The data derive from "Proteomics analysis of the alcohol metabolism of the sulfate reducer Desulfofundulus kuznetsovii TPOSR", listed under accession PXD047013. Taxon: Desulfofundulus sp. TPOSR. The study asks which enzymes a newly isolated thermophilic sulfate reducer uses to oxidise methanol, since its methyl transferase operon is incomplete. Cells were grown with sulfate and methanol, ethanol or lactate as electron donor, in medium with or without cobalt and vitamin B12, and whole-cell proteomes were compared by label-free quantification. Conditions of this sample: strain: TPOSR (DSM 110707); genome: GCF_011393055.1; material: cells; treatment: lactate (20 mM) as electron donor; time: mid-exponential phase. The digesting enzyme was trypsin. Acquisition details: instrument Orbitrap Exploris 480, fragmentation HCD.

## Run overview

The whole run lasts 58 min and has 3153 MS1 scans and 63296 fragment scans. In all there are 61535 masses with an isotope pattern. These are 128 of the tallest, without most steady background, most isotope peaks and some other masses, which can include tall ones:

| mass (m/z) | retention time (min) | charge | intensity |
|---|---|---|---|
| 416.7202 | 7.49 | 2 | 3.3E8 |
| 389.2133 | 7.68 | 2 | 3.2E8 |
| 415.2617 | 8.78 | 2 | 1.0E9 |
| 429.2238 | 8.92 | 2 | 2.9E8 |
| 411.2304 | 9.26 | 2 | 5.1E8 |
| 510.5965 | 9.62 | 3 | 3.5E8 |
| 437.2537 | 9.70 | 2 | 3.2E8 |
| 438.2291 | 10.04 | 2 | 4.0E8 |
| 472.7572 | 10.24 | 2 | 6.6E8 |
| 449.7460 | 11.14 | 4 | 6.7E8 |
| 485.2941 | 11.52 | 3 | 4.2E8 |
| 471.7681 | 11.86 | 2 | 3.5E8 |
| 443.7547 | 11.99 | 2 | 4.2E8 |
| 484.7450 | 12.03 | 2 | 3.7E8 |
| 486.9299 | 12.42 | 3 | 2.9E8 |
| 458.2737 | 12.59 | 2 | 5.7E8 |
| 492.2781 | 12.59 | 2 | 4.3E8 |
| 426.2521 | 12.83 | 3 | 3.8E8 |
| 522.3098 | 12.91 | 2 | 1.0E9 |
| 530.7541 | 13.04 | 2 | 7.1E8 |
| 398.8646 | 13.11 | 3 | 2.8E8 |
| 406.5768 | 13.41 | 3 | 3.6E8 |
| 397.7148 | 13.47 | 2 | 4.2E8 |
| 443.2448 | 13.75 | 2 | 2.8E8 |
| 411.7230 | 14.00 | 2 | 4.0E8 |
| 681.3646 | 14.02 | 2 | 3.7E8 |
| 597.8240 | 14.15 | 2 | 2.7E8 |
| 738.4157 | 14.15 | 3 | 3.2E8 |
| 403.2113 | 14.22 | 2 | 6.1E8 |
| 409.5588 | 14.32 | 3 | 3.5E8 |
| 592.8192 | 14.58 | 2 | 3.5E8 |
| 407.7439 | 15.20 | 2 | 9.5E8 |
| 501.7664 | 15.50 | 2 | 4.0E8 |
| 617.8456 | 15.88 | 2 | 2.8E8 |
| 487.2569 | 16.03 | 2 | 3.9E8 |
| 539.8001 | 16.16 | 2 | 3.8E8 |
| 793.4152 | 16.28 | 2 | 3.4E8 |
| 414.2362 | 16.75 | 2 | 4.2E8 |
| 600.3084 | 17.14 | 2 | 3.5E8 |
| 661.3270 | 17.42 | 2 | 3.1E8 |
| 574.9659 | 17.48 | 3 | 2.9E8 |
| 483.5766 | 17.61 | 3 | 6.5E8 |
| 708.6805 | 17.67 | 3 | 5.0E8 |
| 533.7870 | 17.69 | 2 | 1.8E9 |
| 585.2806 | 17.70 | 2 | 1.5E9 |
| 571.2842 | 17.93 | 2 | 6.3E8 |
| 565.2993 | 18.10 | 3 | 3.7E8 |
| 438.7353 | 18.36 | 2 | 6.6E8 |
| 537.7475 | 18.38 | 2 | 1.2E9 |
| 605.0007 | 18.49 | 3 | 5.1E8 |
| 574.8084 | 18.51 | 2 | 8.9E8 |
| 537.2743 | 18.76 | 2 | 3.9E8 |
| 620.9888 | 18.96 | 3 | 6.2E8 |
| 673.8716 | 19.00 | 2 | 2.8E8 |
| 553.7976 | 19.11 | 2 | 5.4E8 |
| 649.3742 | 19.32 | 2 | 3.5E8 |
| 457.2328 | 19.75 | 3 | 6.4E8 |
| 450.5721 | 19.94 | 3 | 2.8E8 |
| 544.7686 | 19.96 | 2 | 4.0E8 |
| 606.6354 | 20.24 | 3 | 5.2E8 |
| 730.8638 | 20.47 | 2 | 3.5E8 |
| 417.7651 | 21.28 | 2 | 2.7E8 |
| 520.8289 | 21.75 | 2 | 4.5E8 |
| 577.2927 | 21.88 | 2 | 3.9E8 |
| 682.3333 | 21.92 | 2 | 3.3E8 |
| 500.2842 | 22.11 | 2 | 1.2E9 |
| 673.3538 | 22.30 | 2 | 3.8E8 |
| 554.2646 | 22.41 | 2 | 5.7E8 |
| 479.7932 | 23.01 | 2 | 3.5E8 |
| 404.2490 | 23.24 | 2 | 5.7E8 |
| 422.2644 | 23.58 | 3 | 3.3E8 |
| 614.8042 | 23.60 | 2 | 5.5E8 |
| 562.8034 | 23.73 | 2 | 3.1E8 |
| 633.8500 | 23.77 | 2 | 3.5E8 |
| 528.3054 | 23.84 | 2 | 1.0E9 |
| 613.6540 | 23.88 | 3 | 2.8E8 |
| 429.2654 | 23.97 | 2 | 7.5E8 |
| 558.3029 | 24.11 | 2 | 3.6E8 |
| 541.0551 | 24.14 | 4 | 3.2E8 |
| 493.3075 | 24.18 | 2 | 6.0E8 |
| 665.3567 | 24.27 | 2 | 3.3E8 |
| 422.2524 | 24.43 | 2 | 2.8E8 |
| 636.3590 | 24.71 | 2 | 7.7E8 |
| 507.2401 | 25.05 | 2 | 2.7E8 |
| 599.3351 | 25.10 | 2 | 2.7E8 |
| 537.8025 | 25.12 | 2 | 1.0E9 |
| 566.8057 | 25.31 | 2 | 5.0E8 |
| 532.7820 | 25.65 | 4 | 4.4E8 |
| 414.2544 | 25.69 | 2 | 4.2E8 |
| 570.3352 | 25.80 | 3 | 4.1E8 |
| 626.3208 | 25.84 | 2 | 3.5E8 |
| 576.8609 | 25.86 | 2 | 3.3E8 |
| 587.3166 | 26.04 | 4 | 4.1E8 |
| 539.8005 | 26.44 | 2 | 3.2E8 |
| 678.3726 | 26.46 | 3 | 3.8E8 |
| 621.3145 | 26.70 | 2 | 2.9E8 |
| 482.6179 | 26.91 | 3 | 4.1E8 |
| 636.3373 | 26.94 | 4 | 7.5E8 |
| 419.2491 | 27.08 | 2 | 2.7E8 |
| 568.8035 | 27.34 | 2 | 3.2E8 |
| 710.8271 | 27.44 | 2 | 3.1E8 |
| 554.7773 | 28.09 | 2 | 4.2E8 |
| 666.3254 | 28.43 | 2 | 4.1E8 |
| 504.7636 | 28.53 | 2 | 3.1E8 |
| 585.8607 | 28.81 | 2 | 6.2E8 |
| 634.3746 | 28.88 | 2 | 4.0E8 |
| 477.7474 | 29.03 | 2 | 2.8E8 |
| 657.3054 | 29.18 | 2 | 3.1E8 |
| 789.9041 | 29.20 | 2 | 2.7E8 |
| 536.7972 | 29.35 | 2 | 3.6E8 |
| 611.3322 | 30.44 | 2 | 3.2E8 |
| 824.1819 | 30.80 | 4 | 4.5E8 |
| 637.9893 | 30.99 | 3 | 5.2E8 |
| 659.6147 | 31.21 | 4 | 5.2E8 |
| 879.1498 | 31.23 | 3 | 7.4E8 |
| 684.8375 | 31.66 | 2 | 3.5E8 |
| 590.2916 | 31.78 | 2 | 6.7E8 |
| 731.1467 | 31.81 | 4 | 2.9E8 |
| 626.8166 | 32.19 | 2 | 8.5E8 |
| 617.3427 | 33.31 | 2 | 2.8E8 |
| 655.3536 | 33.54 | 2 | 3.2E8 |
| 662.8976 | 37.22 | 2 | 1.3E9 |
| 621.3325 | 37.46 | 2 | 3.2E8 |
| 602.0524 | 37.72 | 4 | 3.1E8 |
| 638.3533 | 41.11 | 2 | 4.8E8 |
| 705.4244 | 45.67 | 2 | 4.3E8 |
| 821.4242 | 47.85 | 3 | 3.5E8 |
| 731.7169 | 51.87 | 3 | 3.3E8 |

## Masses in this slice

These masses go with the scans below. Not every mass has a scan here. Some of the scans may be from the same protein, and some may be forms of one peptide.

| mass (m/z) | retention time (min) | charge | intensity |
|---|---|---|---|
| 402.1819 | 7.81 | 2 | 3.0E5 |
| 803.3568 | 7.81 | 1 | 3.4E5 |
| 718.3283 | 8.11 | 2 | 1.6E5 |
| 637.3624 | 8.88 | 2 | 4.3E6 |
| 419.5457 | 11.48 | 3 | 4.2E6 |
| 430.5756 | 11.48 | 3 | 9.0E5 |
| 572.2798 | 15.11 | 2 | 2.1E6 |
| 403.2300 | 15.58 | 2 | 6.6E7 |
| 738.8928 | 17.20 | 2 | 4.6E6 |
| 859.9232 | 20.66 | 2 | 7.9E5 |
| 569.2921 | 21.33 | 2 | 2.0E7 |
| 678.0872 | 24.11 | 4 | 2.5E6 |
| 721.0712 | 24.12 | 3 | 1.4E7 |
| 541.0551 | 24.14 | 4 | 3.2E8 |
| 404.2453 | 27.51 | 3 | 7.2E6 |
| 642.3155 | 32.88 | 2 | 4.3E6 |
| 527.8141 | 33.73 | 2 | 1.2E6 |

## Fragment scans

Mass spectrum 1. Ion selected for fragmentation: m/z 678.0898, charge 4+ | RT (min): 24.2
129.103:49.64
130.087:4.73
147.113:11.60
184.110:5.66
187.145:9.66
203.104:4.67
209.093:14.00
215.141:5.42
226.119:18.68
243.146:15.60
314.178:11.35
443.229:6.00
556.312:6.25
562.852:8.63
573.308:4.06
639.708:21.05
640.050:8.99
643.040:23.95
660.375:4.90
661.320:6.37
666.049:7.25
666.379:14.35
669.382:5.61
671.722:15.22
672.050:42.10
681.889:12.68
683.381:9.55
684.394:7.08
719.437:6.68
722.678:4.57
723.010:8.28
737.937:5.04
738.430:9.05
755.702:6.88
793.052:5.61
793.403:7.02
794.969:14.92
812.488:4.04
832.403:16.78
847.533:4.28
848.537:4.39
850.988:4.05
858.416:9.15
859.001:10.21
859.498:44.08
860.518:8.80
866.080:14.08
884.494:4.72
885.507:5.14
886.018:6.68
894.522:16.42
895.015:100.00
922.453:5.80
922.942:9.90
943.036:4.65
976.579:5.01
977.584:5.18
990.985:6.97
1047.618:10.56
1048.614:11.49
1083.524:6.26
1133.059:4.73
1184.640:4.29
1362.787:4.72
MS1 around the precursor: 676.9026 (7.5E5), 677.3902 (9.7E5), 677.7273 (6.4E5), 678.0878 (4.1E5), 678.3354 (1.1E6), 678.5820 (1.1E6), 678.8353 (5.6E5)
Peak labels:
  443.23 y10+++
  858.42 y13++
  922.45 y14++
  990.99 y15++
  1083.52 y17++
  722.68 y17+++
  1133.06 y18++
  755.70 y18+++
  832.40 y20+++
  866.08 y21+++
  215.14 b2
  187.15 a2
  723.01 y17+++ 13C
Best match: ITTEVGQHQMWAAHYYTYTRPR, probability 90%
Protein: Acetolactate synthase (SAMN02745219_01104, A0A1M6E5E3, Desulfofundulus thermosubterraneus)
Further peaks fit a co-eluting peptide: NKAELISQVAEKTELTKK/3 at m/z 677.39, with y1 147.11, b2 243.15, b5 556.31, y6 719.44, y7 847.53, b8 884.49, y8 976.58, y9 1047.62

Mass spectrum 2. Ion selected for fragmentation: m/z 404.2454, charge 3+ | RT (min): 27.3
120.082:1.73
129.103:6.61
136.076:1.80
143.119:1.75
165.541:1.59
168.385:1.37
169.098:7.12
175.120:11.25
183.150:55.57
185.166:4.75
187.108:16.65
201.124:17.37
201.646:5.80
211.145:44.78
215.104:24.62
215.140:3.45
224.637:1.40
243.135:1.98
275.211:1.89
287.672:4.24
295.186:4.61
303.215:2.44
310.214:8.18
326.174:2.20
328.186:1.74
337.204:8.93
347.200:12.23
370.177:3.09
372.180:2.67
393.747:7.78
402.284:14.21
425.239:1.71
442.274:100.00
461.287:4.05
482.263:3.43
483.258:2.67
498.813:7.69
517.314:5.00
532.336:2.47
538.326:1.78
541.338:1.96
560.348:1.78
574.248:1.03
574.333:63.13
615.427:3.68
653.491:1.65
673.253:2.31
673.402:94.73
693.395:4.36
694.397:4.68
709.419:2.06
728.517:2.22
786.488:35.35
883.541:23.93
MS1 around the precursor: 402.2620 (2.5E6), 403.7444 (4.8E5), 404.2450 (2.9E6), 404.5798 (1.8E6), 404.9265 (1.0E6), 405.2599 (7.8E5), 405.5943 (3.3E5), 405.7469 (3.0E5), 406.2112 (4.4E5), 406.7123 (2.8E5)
Peak labels:
  175.12 y1
  303.22 y2
  402.28 y3
  201.65 y3++
  517.31 y4
  574.33 y5
  287.67 y5++
  673.40 y6
  337.20 y6++
  786.49 y7
  393.75 y7++
  883.54 y8
  442.27 y8++
  295.19 y8+++
  498.81 y9++
  215.10 b2
  328.19 b3
  425.24 b4
  538.33 b5
  187.11 a2
  183.15 int(IP-CO)
  211.15 int(IP)
  310.21 int(PLV)
  326.17 int(DIP)
  482.26 int(PLVGD)
Best match: VDIPLVGDVKR, probability 99%
Protein: Acetolactate synthase (SAMN02745219_01104, A0A1M6E5E3, Desulfofundulus thermosubterraneus)

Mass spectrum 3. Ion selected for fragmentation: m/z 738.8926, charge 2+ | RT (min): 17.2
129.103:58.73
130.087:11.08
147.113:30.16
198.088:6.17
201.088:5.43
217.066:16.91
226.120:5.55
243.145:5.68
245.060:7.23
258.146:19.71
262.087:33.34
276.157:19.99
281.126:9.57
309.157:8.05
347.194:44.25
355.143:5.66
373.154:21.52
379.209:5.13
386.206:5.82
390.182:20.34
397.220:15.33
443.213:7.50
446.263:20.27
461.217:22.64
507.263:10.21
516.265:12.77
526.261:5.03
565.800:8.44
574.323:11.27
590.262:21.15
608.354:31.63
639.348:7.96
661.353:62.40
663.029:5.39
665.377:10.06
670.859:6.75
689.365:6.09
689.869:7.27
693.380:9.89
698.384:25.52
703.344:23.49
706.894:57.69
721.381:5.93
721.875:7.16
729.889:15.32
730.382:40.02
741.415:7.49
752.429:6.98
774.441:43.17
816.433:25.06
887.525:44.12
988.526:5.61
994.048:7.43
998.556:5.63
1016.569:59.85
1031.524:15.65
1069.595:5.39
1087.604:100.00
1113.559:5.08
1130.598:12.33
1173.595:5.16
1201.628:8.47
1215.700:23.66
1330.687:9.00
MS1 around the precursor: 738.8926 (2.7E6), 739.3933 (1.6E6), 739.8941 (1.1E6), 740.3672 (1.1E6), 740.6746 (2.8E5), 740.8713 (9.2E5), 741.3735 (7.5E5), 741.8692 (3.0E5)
Peak labels:
  147.11 y1
  276.16 y2
  347.19 y3
  446.26 y4
  574.32 y5
  661.35 y6
  774.44 y7
  887.53 y8
  1016.57 y9
  1087.60 y10
  1215.70 y11
  608.35 y11++
  665.38 y12++
  262.09 b2
  390.18 b3
  461.22 b4
  590.26 b5
  703.34 b6
  816.43 b7
  1031.52 b9
  516.27 b9++
  1130.60 b10
  565.80 b10++
  1201.63 b11
  1330.69 b12
  129.10 y1-H2O
  130.09 y1-NH3
  258.15 y2-H2O
  379.21 y7-NH3++
  998.56 y9-H2O
  1069.60 y10-H2O
  198.09 b2-CH4SO
  245.06 b2-NH3
  373.15 b3-NH3
  397.22 b4-CH4SO
  443.21 b4-H2O
  526.26 b5-CH4SO
  639.35 b6-CH4SO
  752.43 b7-CH4SO
  507.26 b9-H2O++
  1113.56 b10-NH3
  706.89 prec-CH4SO++
  729.89 prec-H2O++
  730.38 prec-NH3++
  201.09 int(AE)
  243.15 int(NK)
  386.21 int(SQVA)
Best match: M(+15.99)NKAELISQVAEK, probability 99%
Protein: DNA-binding protein HU-beta (SAMN02745219_01013, A0A1M6DV52, Desulfofundulus thermosubterraneus)

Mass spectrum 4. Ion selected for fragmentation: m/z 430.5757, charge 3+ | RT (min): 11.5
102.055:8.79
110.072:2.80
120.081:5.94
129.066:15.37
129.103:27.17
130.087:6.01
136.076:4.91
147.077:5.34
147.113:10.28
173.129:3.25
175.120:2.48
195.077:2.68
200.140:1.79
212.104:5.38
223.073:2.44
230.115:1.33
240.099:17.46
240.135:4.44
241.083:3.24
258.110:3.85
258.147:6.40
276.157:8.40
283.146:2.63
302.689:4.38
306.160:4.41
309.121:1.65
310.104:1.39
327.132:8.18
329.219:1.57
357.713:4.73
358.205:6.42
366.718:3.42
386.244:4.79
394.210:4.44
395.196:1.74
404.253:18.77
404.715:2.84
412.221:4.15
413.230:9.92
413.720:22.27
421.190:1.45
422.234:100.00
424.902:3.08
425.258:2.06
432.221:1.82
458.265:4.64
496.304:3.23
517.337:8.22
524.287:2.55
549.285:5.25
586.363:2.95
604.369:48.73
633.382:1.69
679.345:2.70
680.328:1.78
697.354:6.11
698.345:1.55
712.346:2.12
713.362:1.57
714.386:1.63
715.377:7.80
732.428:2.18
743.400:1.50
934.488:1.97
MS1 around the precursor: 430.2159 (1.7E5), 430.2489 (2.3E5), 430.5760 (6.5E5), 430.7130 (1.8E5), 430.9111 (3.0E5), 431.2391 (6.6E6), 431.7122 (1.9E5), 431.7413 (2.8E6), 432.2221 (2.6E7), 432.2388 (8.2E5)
Peak labels:
  175.12 y1
  425.26 y3
  496.30 y4
  934.49 y8
  524.29 y9++
  240.14 y4-NH3++
  549.29 b10-H2O++
  424.90 prec-NH3+++
  102.06 immonium E
  110.07 immonium H
Best match: KNIEH(+15.99)GVAHIR, probability 30% or SDGVVVESIKEK, probability 30%
The evidence is split between these peptides.
Protein: a variant or close relative of Small ribosomal subunit protein uS11 (rpsK, A0A6N7IMV1, Desulfofundulus thermobenzoicus), if the peptide is right

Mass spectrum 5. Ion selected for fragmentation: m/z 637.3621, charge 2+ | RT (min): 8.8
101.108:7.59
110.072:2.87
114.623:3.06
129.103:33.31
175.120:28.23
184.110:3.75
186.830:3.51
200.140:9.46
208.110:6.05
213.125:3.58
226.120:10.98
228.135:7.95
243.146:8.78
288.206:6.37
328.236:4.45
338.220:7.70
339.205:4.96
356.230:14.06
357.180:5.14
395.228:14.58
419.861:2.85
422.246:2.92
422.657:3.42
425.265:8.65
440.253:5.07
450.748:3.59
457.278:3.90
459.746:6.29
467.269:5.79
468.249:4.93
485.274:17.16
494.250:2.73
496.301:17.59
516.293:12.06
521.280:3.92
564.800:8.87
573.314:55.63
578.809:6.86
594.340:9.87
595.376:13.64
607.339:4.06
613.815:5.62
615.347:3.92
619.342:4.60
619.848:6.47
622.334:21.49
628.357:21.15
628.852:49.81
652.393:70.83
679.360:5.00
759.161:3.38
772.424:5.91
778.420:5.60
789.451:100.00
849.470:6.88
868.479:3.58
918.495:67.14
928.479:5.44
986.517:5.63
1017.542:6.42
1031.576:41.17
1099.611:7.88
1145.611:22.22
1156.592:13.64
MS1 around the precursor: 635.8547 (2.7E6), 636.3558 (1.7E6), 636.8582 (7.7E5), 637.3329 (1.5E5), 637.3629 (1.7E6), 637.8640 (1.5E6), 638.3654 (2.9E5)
Peak labels:
  175.12 y1
  288.21 y2
  425.27 y3
  496.30 y4
  595.38 y5
  652.39 y6
  789.45 y7
  395.23 y7++
  918.50 y8
  459.75 y8++
  1031.58 y9
  516.29 y9++
  1145.61 y10
  573.31 y10++
  243.15 b2
  356.23 b3
  485.27 b4
  622.33 b5
  679.36 b6
  778.42 b7
  849.47 b8
  986.52 b9
  1099.61 b10
  772.42 y7-NH3
  450.75 y8-H2O++
  564.80 y10-NH3++
  226.12 b2-NH3
  338.22 b3-H2O
  339.21 b3-NH3
  467.27 b4-H2O
  468.25 b4-NH3
  101.11 a1
  328.24 a3
  457.28 a4
  594.34 a5
  628.36 prec-H2O++
  628.85 prec-NH3++
  200.14 int(NI-CO)
  228.14 int(NI)
  357.18 int(NIE)
  110.07 immonium H
Best match: KNIEHGVAHIR, probability 99%
Protein: a variant or close relative of Small ribosomal subunit protein uS11 (rpsK, A0A6N7IMV1, Desulfofundulus thermobenzoicus)

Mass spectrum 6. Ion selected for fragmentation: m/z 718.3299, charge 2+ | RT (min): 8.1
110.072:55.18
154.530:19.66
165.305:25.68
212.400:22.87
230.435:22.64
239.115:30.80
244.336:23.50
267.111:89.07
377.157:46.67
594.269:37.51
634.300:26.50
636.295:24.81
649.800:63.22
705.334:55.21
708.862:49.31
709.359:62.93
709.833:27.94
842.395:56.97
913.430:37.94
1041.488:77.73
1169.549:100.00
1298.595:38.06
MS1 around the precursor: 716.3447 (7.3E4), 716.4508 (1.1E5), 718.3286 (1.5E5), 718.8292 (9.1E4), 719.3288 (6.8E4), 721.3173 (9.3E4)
Peak labels:
  634.30 y6
  705.33 y7
  842.40 y8
  913.43 y9
  1041.49 y11
  1169.55 y12
  1298.60 y13
  649.80 y13++
  267.11 b2
  594.27 b6
  377.16 b3-H2O
  239.12 a2
  110.07 immonium H
Best match: HEQGAAHAAD(-18.01)GYAR, probability 80%
Protein: Acetolactate synthase (SAMN02745219_01104, A0A1M6E5E3, Desulfofundulus thermosubterraneus), if the peptide is right

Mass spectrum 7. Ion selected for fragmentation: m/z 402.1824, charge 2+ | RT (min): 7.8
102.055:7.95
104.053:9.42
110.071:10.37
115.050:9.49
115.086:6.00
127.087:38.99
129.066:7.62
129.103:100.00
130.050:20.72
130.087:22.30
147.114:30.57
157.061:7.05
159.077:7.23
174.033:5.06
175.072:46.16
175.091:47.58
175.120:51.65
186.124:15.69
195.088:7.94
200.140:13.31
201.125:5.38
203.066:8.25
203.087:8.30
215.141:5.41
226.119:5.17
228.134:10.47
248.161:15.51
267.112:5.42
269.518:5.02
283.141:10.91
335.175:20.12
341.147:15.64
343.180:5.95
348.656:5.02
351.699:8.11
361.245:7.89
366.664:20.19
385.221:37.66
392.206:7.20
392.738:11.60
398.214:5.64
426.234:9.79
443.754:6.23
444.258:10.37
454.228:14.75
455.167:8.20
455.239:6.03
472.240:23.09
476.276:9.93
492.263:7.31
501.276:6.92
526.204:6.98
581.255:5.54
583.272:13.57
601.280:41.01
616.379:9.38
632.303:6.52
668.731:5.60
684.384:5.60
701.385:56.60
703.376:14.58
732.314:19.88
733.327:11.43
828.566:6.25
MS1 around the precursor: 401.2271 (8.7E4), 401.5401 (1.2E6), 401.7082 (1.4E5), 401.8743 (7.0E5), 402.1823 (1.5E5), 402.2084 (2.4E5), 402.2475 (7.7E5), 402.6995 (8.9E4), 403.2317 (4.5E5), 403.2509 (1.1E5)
Peak labels:
  147.11 y1
  335.18 y3
  472.24 y4
  601.28 y5
  732.31 y6
  366.66 y6++
  203.09 b2
  526.20 b5
  129.10 y1-H2O
  130.09 y1-NH3
  454.23 y4-H2O
  583.27 y5-H2O
  175.09 a2
  102.06 immonium E
  104.05 immonium M
  110.07 immonium H
Best match: AMEHGMK, probability 99%
Protein: Small ribosomal subunit protein uS11 (rpsK, A0A6N7IMV1, Desulfofundulus thermobenzoicus)

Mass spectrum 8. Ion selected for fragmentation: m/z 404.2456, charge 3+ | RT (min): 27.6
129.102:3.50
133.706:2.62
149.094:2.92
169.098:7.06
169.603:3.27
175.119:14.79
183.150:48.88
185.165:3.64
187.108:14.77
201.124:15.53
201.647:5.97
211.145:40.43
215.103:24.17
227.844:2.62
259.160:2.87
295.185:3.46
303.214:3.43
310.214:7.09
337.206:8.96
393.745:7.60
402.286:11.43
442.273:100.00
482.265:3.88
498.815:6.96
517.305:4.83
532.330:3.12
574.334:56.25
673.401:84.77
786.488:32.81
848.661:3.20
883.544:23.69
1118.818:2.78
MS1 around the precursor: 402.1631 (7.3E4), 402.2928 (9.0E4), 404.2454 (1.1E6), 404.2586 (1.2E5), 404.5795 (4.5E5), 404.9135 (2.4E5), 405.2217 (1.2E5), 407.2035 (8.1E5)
The same precursor as scan 2 and at about the same time. Shared peaks include scan 2's y6, y6++, y7, y7++, y8, y8++, y8+++ and y9++.
Peak labels:
  175.12 y1
  303.21 y2
  402.29 y3
  201.65 y3++
  517.31 y4
  259.16 y4++
  574.33 y5
  673.40 y6
  337.21 y6++
  786.49 y7
  393.75 y7++
  883.54 y8
  442.27 y8++
  295.19 y8+++
  498.82 y9++
  215.10 b2
  187.11 a2
  183.15 int(IP-CO)
  211.15 int(IP)
  310.21 int(PLV)
  482.27 int(PLVGD)
Best match: VDIPLVGDVKR, probability 99%
Protein: Acetolactate synthase (SAMN02745219_01104, A0A1M6E5E3, Desulfofundulus thermosubterraneus)

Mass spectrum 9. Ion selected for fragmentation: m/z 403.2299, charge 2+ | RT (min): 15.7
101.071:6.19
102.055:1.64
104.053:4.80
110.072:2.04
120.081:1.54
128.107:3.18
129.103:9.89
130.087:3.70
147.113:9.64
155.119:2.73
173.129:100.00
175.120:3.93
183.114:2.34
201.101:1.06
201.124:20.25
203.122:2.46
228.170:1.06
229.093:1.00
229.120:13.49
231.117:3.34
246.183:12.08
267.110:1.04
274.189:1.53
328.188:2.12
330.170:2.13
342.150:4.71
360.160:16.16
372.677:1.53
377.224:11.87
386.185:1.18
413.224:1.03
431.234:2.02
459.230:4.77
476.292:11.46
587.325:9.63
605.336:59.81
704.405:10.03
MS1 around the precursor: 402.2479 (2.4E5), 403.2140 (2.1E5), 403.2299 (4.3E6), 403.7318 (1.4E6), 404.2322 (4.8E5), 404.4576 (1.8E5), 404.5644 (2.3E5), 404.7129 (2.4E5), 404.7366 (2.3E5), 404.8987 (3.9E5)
Peak labels:
  147.11 y1
  246.18 y2
  377.22 y3
  476.29 y4
  605.34 y5
  704.41 y6
  201.12 b2
  330.17 b3
  129.10 y1-H2O
  130.09 y1-NH3
  228.17 y2-H2O
  587.33 y5-H2O
  183.11 b2-H2O
  173.13 a2
  203.12 int(VM-CO)
  229.12 int(VE)
  231.12 int(VM)
  328.19 int(VEV)
  342.15 int(EVM-H2O)
  360.16 int(EVM)
  459.23 int(VEVM)
  102.06 immonium E
  104.05 immonium M
Best match: TVEVMVK, probability 99%
Protein: Small ribosomal subunit protein uS11 (rpsK, A0A6N7IMV1, Desulfofundulus thermobenzoicus)

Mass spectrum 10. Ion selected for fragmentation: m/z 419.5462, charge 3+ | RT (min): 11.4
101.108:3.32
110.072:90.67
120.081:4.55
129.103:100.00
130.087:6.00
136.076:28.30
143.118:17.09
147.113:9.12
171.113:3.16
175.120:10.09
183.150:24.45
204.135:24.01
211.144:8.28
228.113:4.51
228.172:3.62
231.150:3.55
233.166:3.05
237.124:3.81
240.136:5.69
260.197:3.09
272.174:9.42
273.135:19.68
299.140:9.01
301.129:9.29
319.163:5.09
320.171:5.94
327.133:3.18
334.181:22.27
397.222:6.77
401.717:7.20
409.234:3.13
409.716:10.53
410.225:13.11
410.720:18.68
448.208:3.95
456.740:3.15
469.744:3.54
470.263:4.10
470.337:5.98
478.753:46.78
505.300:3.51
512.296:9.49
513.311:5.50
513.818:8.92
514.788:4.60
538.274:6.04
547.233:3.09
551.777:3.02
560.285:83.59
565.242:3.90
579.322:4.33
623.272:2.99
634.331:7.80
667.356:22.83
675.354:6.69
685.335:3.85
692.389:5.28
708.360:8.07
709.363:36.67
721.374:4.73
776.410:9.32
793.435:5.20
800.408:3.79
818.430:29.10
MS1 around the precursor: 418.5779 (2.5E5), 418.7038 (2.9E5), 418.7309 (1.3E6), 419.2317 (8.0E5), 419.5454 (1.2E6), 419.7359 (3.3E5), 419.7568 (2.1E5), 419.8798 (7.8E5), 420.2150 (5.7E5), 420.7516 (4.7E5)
Peak labels:
  175.12 y1
  272.17 y2
  692.39 y5
  793.44 y6
  397.22 y6++
  478.75 y7++
  560.29 y8++
  301.13 b2
  565.24 b4
  512.30 y4-NH3
  675.35 y5-NH3
  776.41 y6-NH3
  469.74 y7-H2O++
  551.78 y8-NH3++
  547.23 b4-H2O
  273.14 a2
  110.07 immonium H
  136.08 immonium Y
Best match: HYYTYTRPR, probability 99%
Protein: Acetolactate synthase (SAMN02745219_01104, A0A1M6E5E3, Desulfofundulus thermosubterraneus)

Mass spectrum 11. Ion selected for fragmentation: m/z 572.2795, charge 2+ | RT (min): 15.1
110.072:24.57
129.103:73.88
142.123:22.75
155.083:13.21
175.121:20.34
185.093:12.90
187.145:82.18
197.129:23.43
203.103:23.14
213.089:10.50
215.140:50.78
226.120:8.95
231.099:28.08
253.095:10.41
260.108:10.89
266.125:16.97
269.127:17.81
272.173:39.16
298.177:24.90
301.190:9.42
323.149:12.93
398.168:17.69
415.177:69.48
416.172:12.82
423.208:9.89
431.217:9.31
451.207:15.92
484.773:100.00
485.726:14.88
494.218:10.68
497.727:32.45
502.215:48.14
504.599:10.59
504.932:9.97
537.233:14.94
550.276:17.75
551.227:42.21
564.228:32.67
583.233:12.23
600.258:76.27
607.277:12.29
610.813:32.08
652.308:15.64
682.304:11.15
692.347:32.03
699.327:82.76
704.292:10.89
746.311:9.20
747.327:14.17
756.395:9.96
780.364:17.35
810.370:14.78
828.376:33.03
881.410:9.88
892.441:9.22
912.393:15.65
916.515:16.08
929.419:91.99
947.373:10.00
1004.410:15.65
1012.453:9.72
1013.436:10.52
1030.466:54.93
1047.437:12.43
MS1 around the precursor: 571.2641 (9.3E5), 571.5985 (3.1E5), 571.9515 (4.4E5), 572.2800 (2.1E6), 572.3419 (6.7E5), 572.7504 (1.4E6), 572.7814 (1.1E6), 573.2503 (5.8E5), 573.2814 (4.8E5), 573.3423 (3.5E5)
Peak labels:
  415.18 y3
  600.26 y5
  699.33 y6
  828.38 y7
  929.42 y8
  1030.47 y9
  215.14 b2
  260.11 y2-H2O
  583.23 y5-NH3
  682.30 y6-NH3
  912.39 y8-NH3
  1012.45 y9-H2O
  1013.44 y9-NH3
  197.13 b2-H2O
  298.18 b3-H2O
  187.15 a2
  185.09 int(TT-H2O)
  203.10 int(TT)
  213.09 int(TE-H2O)
  231.10 int(TE)
  266.13 int(QH)
  323.15 int(GQH)
  431.22 int(TTEV)
  451.21 int(GQHQ)
  110.07 immonium H
Best match: ITTEVGQHQM, probability 99%
Protein: Acetolactate synthase (SAMN02745219_01104, A0A1M6E5E3, Desulfofundulus thermosubterraneus)

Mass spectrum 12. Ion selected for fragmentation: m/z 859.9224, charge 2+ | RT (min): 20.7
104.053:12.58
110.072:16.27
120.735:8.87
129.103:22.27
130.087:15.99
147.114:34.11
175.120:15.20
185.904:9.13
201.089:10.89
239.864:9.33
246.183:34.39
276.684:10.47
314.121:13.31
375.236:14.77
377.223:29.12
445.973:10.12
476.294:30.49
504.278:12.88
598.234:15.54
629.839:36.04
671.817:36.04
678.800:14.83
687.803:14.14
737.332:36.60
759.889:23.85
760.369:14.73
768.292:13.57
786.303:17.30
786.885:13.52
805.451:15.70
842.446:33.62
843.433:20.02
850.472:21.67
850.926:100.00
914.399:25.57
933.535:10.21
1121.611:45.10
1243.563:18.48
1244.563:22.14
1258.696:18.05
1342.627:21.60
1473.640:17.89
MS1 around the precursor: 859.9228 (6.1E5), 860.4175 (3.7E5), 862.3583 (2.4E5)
Relative to scan 9, this peptide measures about 913.39 Da heavier. The peaks in common include scan 9's y1, y2, y3 and y4. Moved by the same mass: that scan's b3 to 1243.56 (b11 here).
Peak labels:
  147.11 y1
  246.18 y2
  377.22 y3
  476.29 y4
  805.45 y7
  933.54 y8
  1121.61 y10
  1258.70 y11
  629.84 y11++
  759.89 y13++
  201.09 b2
  598.23 b5
  786.30 b7
  914.40 b8
  1243.56 b11
  1342.63 b12
  671.82 b12++
  1473.64 b13
  737.33 b13++
  129.10 y1-H2O
  130.09 y1-NH3
  786.89 y14-NH3++
  314.12 b3-H2O
  768.29 b7-H2O
  850.93 prec-H2O++
  104.05 immonium M
  110.07 immonium H
  1244.56 b11 13C
Best match: EAMEHGMKTVEVMVK, probability 99%
Protein: Small ribosomal subunit protein uS11 (rpsK, A0A6N7IMV1, Desulfofundulus thermobenzoicus)

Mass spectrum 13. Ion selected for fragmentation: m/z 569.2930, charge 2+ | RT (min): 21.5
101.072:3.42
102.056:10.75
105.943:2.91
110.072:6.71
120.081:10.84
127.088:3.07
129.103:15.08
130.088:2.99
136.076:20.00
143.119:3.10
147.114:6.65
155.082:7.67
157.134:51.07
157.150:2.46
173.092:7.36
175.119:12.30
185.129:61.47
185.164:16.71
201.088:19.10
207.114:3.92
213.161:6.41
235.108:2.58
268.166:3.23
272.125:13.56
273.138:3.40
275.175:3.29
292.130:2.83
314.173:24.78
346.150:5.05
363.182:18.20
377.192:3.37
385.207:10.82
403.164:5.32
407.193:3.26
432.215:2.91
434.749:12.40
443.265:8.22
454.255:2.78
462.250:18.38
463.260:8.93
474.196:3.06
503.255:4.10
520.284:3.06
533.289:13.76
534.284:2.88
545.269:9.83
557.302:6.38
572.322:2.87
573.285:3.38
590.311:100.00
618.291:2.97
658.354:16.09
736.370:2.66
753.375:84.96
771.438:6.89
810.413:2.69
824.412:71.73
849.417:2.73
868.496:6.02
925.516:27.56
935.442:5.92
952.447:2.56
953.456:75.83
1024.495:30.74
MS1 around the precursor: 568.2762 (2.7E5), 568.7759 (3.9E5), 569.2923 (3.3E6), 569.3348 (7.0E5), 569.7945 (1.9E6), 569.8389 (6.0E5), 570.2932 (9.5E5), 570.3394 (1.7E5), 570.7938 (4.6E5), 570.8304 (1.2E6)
Peak labels:
  175.12 y1
  363.18 y3
  462.25 y4
  533.29 y5
  590.31 y6
  753.38 y7
  377.19 y7++
  824.41 y8
  953.46 y9
  1024.50 y10
  185.13 b2
  314.17 b3
  385.21 b4
  573.29 y6-NH3
  935.44 y9-H2O
  157.13 a2
  173.09 int(AE-CO)
  201.09 int(AE)
  207.11 int(AY-CO)
  235.11 int(AY)
  272.13 int(AEA)
  292.13 int(AYG)
  102.06 immonium E
  136.08 immonium Y
Best match: LAEAYGAVGMR, probability 99%
Protein: Acetolactate synthase (SAMN02745219_01104, A0A1M6E5E3, Desulfofundulus thermosubterraneus)

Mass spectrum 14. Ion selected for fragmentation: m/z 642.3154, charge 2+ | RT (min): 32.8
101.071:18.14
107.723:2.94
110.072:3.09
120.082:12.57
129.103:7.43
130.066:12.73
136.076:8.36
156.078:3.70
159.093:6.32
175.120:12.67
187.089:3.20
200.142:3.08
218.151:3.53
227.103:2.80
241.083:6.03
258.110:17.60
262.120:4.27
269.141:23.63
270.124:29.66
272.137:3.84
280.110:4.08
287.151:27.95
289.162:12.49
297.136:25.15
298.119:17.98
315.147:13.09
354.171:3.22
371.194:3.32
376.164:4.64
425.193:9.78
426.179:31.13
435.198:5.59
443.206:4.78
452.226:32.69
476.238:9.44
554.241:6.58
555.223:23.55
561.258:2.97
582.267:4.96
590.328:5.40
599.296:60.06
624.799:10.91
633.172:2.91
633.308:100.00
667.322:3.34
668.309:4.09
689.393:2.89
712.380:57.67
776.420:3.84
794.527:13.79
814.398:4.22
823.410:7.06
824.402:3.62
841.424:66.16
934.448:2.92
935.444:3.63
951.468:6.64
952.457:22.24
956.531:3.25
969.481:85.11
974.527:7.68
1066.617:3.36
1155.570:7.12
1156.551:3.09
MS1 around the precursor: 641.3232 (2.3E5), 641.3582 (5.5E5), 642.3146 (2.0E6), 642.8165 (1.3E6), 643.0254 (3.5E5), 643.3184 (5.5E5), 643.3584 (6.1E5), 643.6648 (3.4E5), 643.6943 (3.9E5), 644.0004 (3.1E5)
Peak labels:
  175.12 y1
  289.16 y2
  452.23 y3
  599.30 y4
  712.38 y5
  841.42 y6
  969.48 y7
  1155.57 y8
  315.15 b2
  443.21 b3
  272.14 y2-NH3
  435.20 y3-NH3
  582.27 y4-NH3
  823.41 y6-H2O
  824.40 y6-NH3
  951.47 y7-H2O
  952.46 y7-NH3
  476.24 y7-H2O++
  297.14 b2-H2O
  298.12 b2-NH3
  425.19 b3-H2O
  426.18 b3-NH3
  554.24 b4-H2O
  555.22 b4-NH3
  667.32 b5-H2O
  668.31 b5-NH3
  814.40 b6-H2O
  101.07 a1
  287.15 a2
  633.31 prec-H2O++
  258.11 int(QE)
  371.19 int(QEL)
  120.08 immonium F
  136.08 immonium Y
  159.09 immonium W
Best match: QWQELFYNR, probability 99%
Protein: Acetolactate synthase (SAMN02745219_01104, A0A1M6E5E3, Desulfofundulus thermosubterraneus)

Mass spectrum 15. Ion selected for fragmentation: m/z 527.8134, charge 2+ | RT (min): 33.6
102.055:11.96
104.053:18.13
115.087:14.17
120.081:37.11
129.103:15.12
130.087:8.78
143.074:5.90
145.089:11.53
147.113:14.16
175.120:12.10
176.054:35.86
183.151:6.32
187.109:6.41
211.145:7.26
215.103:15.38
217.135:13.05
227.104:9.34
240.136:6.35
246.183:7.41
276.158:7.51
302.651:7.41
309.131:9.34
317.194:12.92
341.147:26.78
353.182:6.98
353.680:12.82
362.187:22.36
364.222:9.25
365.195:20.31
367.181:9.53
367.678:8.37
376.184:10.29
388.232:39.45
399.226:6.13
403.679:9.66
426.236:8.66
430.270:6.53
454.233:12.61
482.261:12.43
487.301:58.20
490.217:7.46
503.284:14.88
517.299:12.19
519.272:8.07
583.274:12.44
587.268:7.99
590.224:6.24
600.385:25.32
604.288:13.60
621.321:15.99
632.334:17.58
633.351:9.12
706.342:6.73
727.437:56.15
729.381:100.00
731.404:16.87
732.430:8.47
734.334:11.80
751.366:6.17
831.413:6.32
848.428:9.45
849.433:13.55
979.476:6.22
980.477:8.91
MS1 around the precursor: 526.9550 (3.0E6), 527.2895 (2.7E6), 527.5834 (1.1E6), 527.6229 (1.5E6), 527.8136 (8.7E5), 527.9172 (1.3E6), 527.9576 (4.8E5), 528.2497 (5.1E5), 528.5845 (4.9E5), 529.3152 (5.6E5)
Compared with scan 2, the neutral mass is about 156.10 Da lighter. Shared peaks include that scan's b2. Moved by the same mass, divided by the ion's charge: scan 2's y2 to 147.11 (y1 here), y3 to 246.18 (y2 here), y6 to 517.30 (y5 here), y8 to 727.44 (y7 here), y8++ to 364.22 (y7++ here).
Peak labels:
  147.11 y1
  246.18 y2
  517.30 y5
  727.44 y7
  364.22 y7++
  215.10 b2
  129.10 y1-H2O
  130.09 y1-NH3
  187.11 a2
Best match: VDIPLVGDVK, probability 90%
Protein: Acetolactate synthase (SAMN02745219_01104, A0A1M6E5E3, Desulfofundulus thermosubterraneus)

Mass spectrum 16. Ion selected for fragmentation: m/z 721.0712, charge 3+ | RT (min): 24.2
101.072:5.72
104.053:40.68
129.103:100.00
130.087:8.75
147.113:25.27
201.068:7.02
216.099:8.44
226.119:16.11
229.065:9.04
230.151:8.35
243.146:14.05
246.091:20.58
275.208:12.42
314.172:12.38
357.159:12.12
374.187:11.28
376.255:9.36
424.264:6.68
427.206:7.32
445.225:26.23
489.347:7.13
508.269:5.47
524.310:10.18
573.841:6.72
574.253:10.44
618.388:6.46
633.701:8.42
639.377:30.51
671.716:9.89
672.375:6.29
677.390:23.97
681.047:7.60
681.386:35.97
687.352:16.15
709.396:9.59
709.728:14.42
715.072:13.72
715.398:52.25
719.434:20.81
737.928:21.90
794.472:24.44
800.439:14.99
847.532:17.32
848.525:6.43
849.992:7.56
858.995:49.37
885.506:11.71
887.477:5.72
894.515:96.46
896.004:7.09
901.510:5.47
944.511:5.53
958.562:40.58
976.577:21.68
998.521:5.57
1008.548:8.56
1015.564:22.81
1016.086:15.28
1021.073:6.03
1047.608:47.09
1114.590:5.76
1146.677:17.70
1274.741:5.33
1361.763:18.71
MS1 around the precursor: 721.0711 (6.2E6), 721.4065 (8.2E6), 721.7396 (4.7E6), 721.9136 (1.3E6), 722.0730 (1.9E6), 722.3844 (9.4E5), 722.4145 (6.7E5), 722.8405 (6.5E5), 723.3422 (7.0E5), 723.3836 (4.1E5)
Peak labels:
  147.11 y1
  275.21 y2
  376.26 y3
  489.35 y4
  618.39 y5
  719.43 y6
  847.53 y7
  424.26 y7++
  976.58 y8
  1047.61 y9
  524.31 y9++
  1146.68 y10
  573.84 y10++
  1274.74 y11
  1361.76 y12
  681.39 y12++
  737.93 y13++
  794.47 y14++
  859.00 y15++
  894.52 y16++
  958.56 y17++
  639.38 y17+++
  677.39 y18+++
  246.09 b2
  374.19 b3
  445.23 b4
  687.35 b6
  800.44 b7
  887.48 b8
  508.27 b9++
  1114.59 b10
  129.10 y1-H2O
  130.09 y1-NH3
  672.38 y12-H2O++
  849.99 y15-H2O++
  885.51 y16-H2O++
  229.07 b2-NH3
  357.16 b3-NH3
  427.21 b4-H2O
  715.07 prec-H2O+++
  715.40 prec-NH3+++
  216.10 int(SQ)
  230.15 int(KT)
  243.15 int(NK)
  314.17 int(AEL)
  101.07 immonium Q
  104.05 immonium M
Best match: MNKAELISQVAEKTELTKK, probability 99%
Protein: DNA-binding protein HU-beta (SAMN02745219_01013, A0A1M6DV52, Desulfofundulus thermosubterraneus)

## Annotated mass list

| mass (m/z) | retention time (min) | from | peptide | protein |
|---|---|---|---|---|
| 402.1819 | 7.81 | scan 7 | AMEHGMK | rpsK |
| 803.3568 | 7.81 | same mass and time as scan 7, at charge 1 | AMEHGMK | rpsK |
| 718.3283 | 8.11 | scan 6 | HEQGAAHAAD(-18.01)GYAR (uncertain) | Acetolactate synthase (A0A1M6E5E3), if the peptide is right |
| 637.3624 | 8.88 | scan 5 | KNIEHGVAHIR | a variant or close relative of rpsK |
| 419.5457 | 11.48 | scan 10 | HYYTYTRPR | Acetolactate synthase (A0A1M6E5E3) |
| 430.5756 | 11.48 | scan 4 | KNIEH(+15.99)GVAHIR (only a guess) | a variant or close relative of rpsK, if the peptide is right |
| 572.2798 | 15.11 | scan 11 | ITTEVGQHQM | Acetolactate synthase (A0A1M6E5E3) |
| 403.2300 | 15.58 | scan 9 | TVEVMVK | rpsK |
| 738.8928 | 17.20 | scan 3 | M(+15.99)NKAELISQVAEK | DNA-binding protein HU-beta (A0A1M6DV52) |
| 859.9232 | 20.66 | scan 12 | EAMEHGMKTVEVMVK | rpsK |
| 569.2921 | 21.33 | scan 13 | LAEAYGAVGMR | Acetolactate synthase (A0A1M6E5E3) |
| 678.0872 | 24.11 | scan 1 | ITTEVGQHQMWAAHYYTYTRPR | Acetolactate synthase (A0A1M6E5E3) |
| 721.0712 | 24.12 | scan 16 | MNKAELISQVAEKTELTKK | DNA-binding protein HU-beta (A0A1M6DV52) |
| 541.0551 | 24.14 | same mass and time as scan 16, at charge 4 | MNKAELISQVAEKTELTKK | DNA-binding protein HU-beta (A0A1M6DV52) |
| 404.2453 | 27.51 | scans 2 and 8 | VDIPLVGDVKR | Acetolactate synthase (A0A1M6E5E3) |
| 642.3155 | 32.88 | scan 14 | QWQELFYNR | Acetolactate synthase (A0A1M6E5E3) |
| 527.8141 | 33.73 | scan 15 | VDIPLVGDVK | Acetolactate synthase (A0A1M6E5E3) |

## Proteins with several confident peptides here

- Scans 1, 2, 8, 10, 11, 13, 14 and 15: 7 peptides of Acetolactate synthase (SAMN02745219_01104, A0A1M6E5E3, Desulfofundulus thermosubterraneus). These scans cover residues 312-322, 379-400, 471-479 and 494-504 of its 552 residues. Scan 6 may belong here too.
- Scans 3 and 16: 2 peptides of DNA-binding protein HU-beta (SAMN02745219_01013, A0A1M6DV52, Desulfofundulus thermosubterraneus). These scans cover residues 1-19 of its 92 residues.
- Scans 5, 7, 9 and 12: 4 peptides of Small ribosomal subunit protein uS11 (rpsK, A0A6N7IMV1, Desulfofundulus thermobenzoicus) or of its close relatives. Scan 4 may belong here too.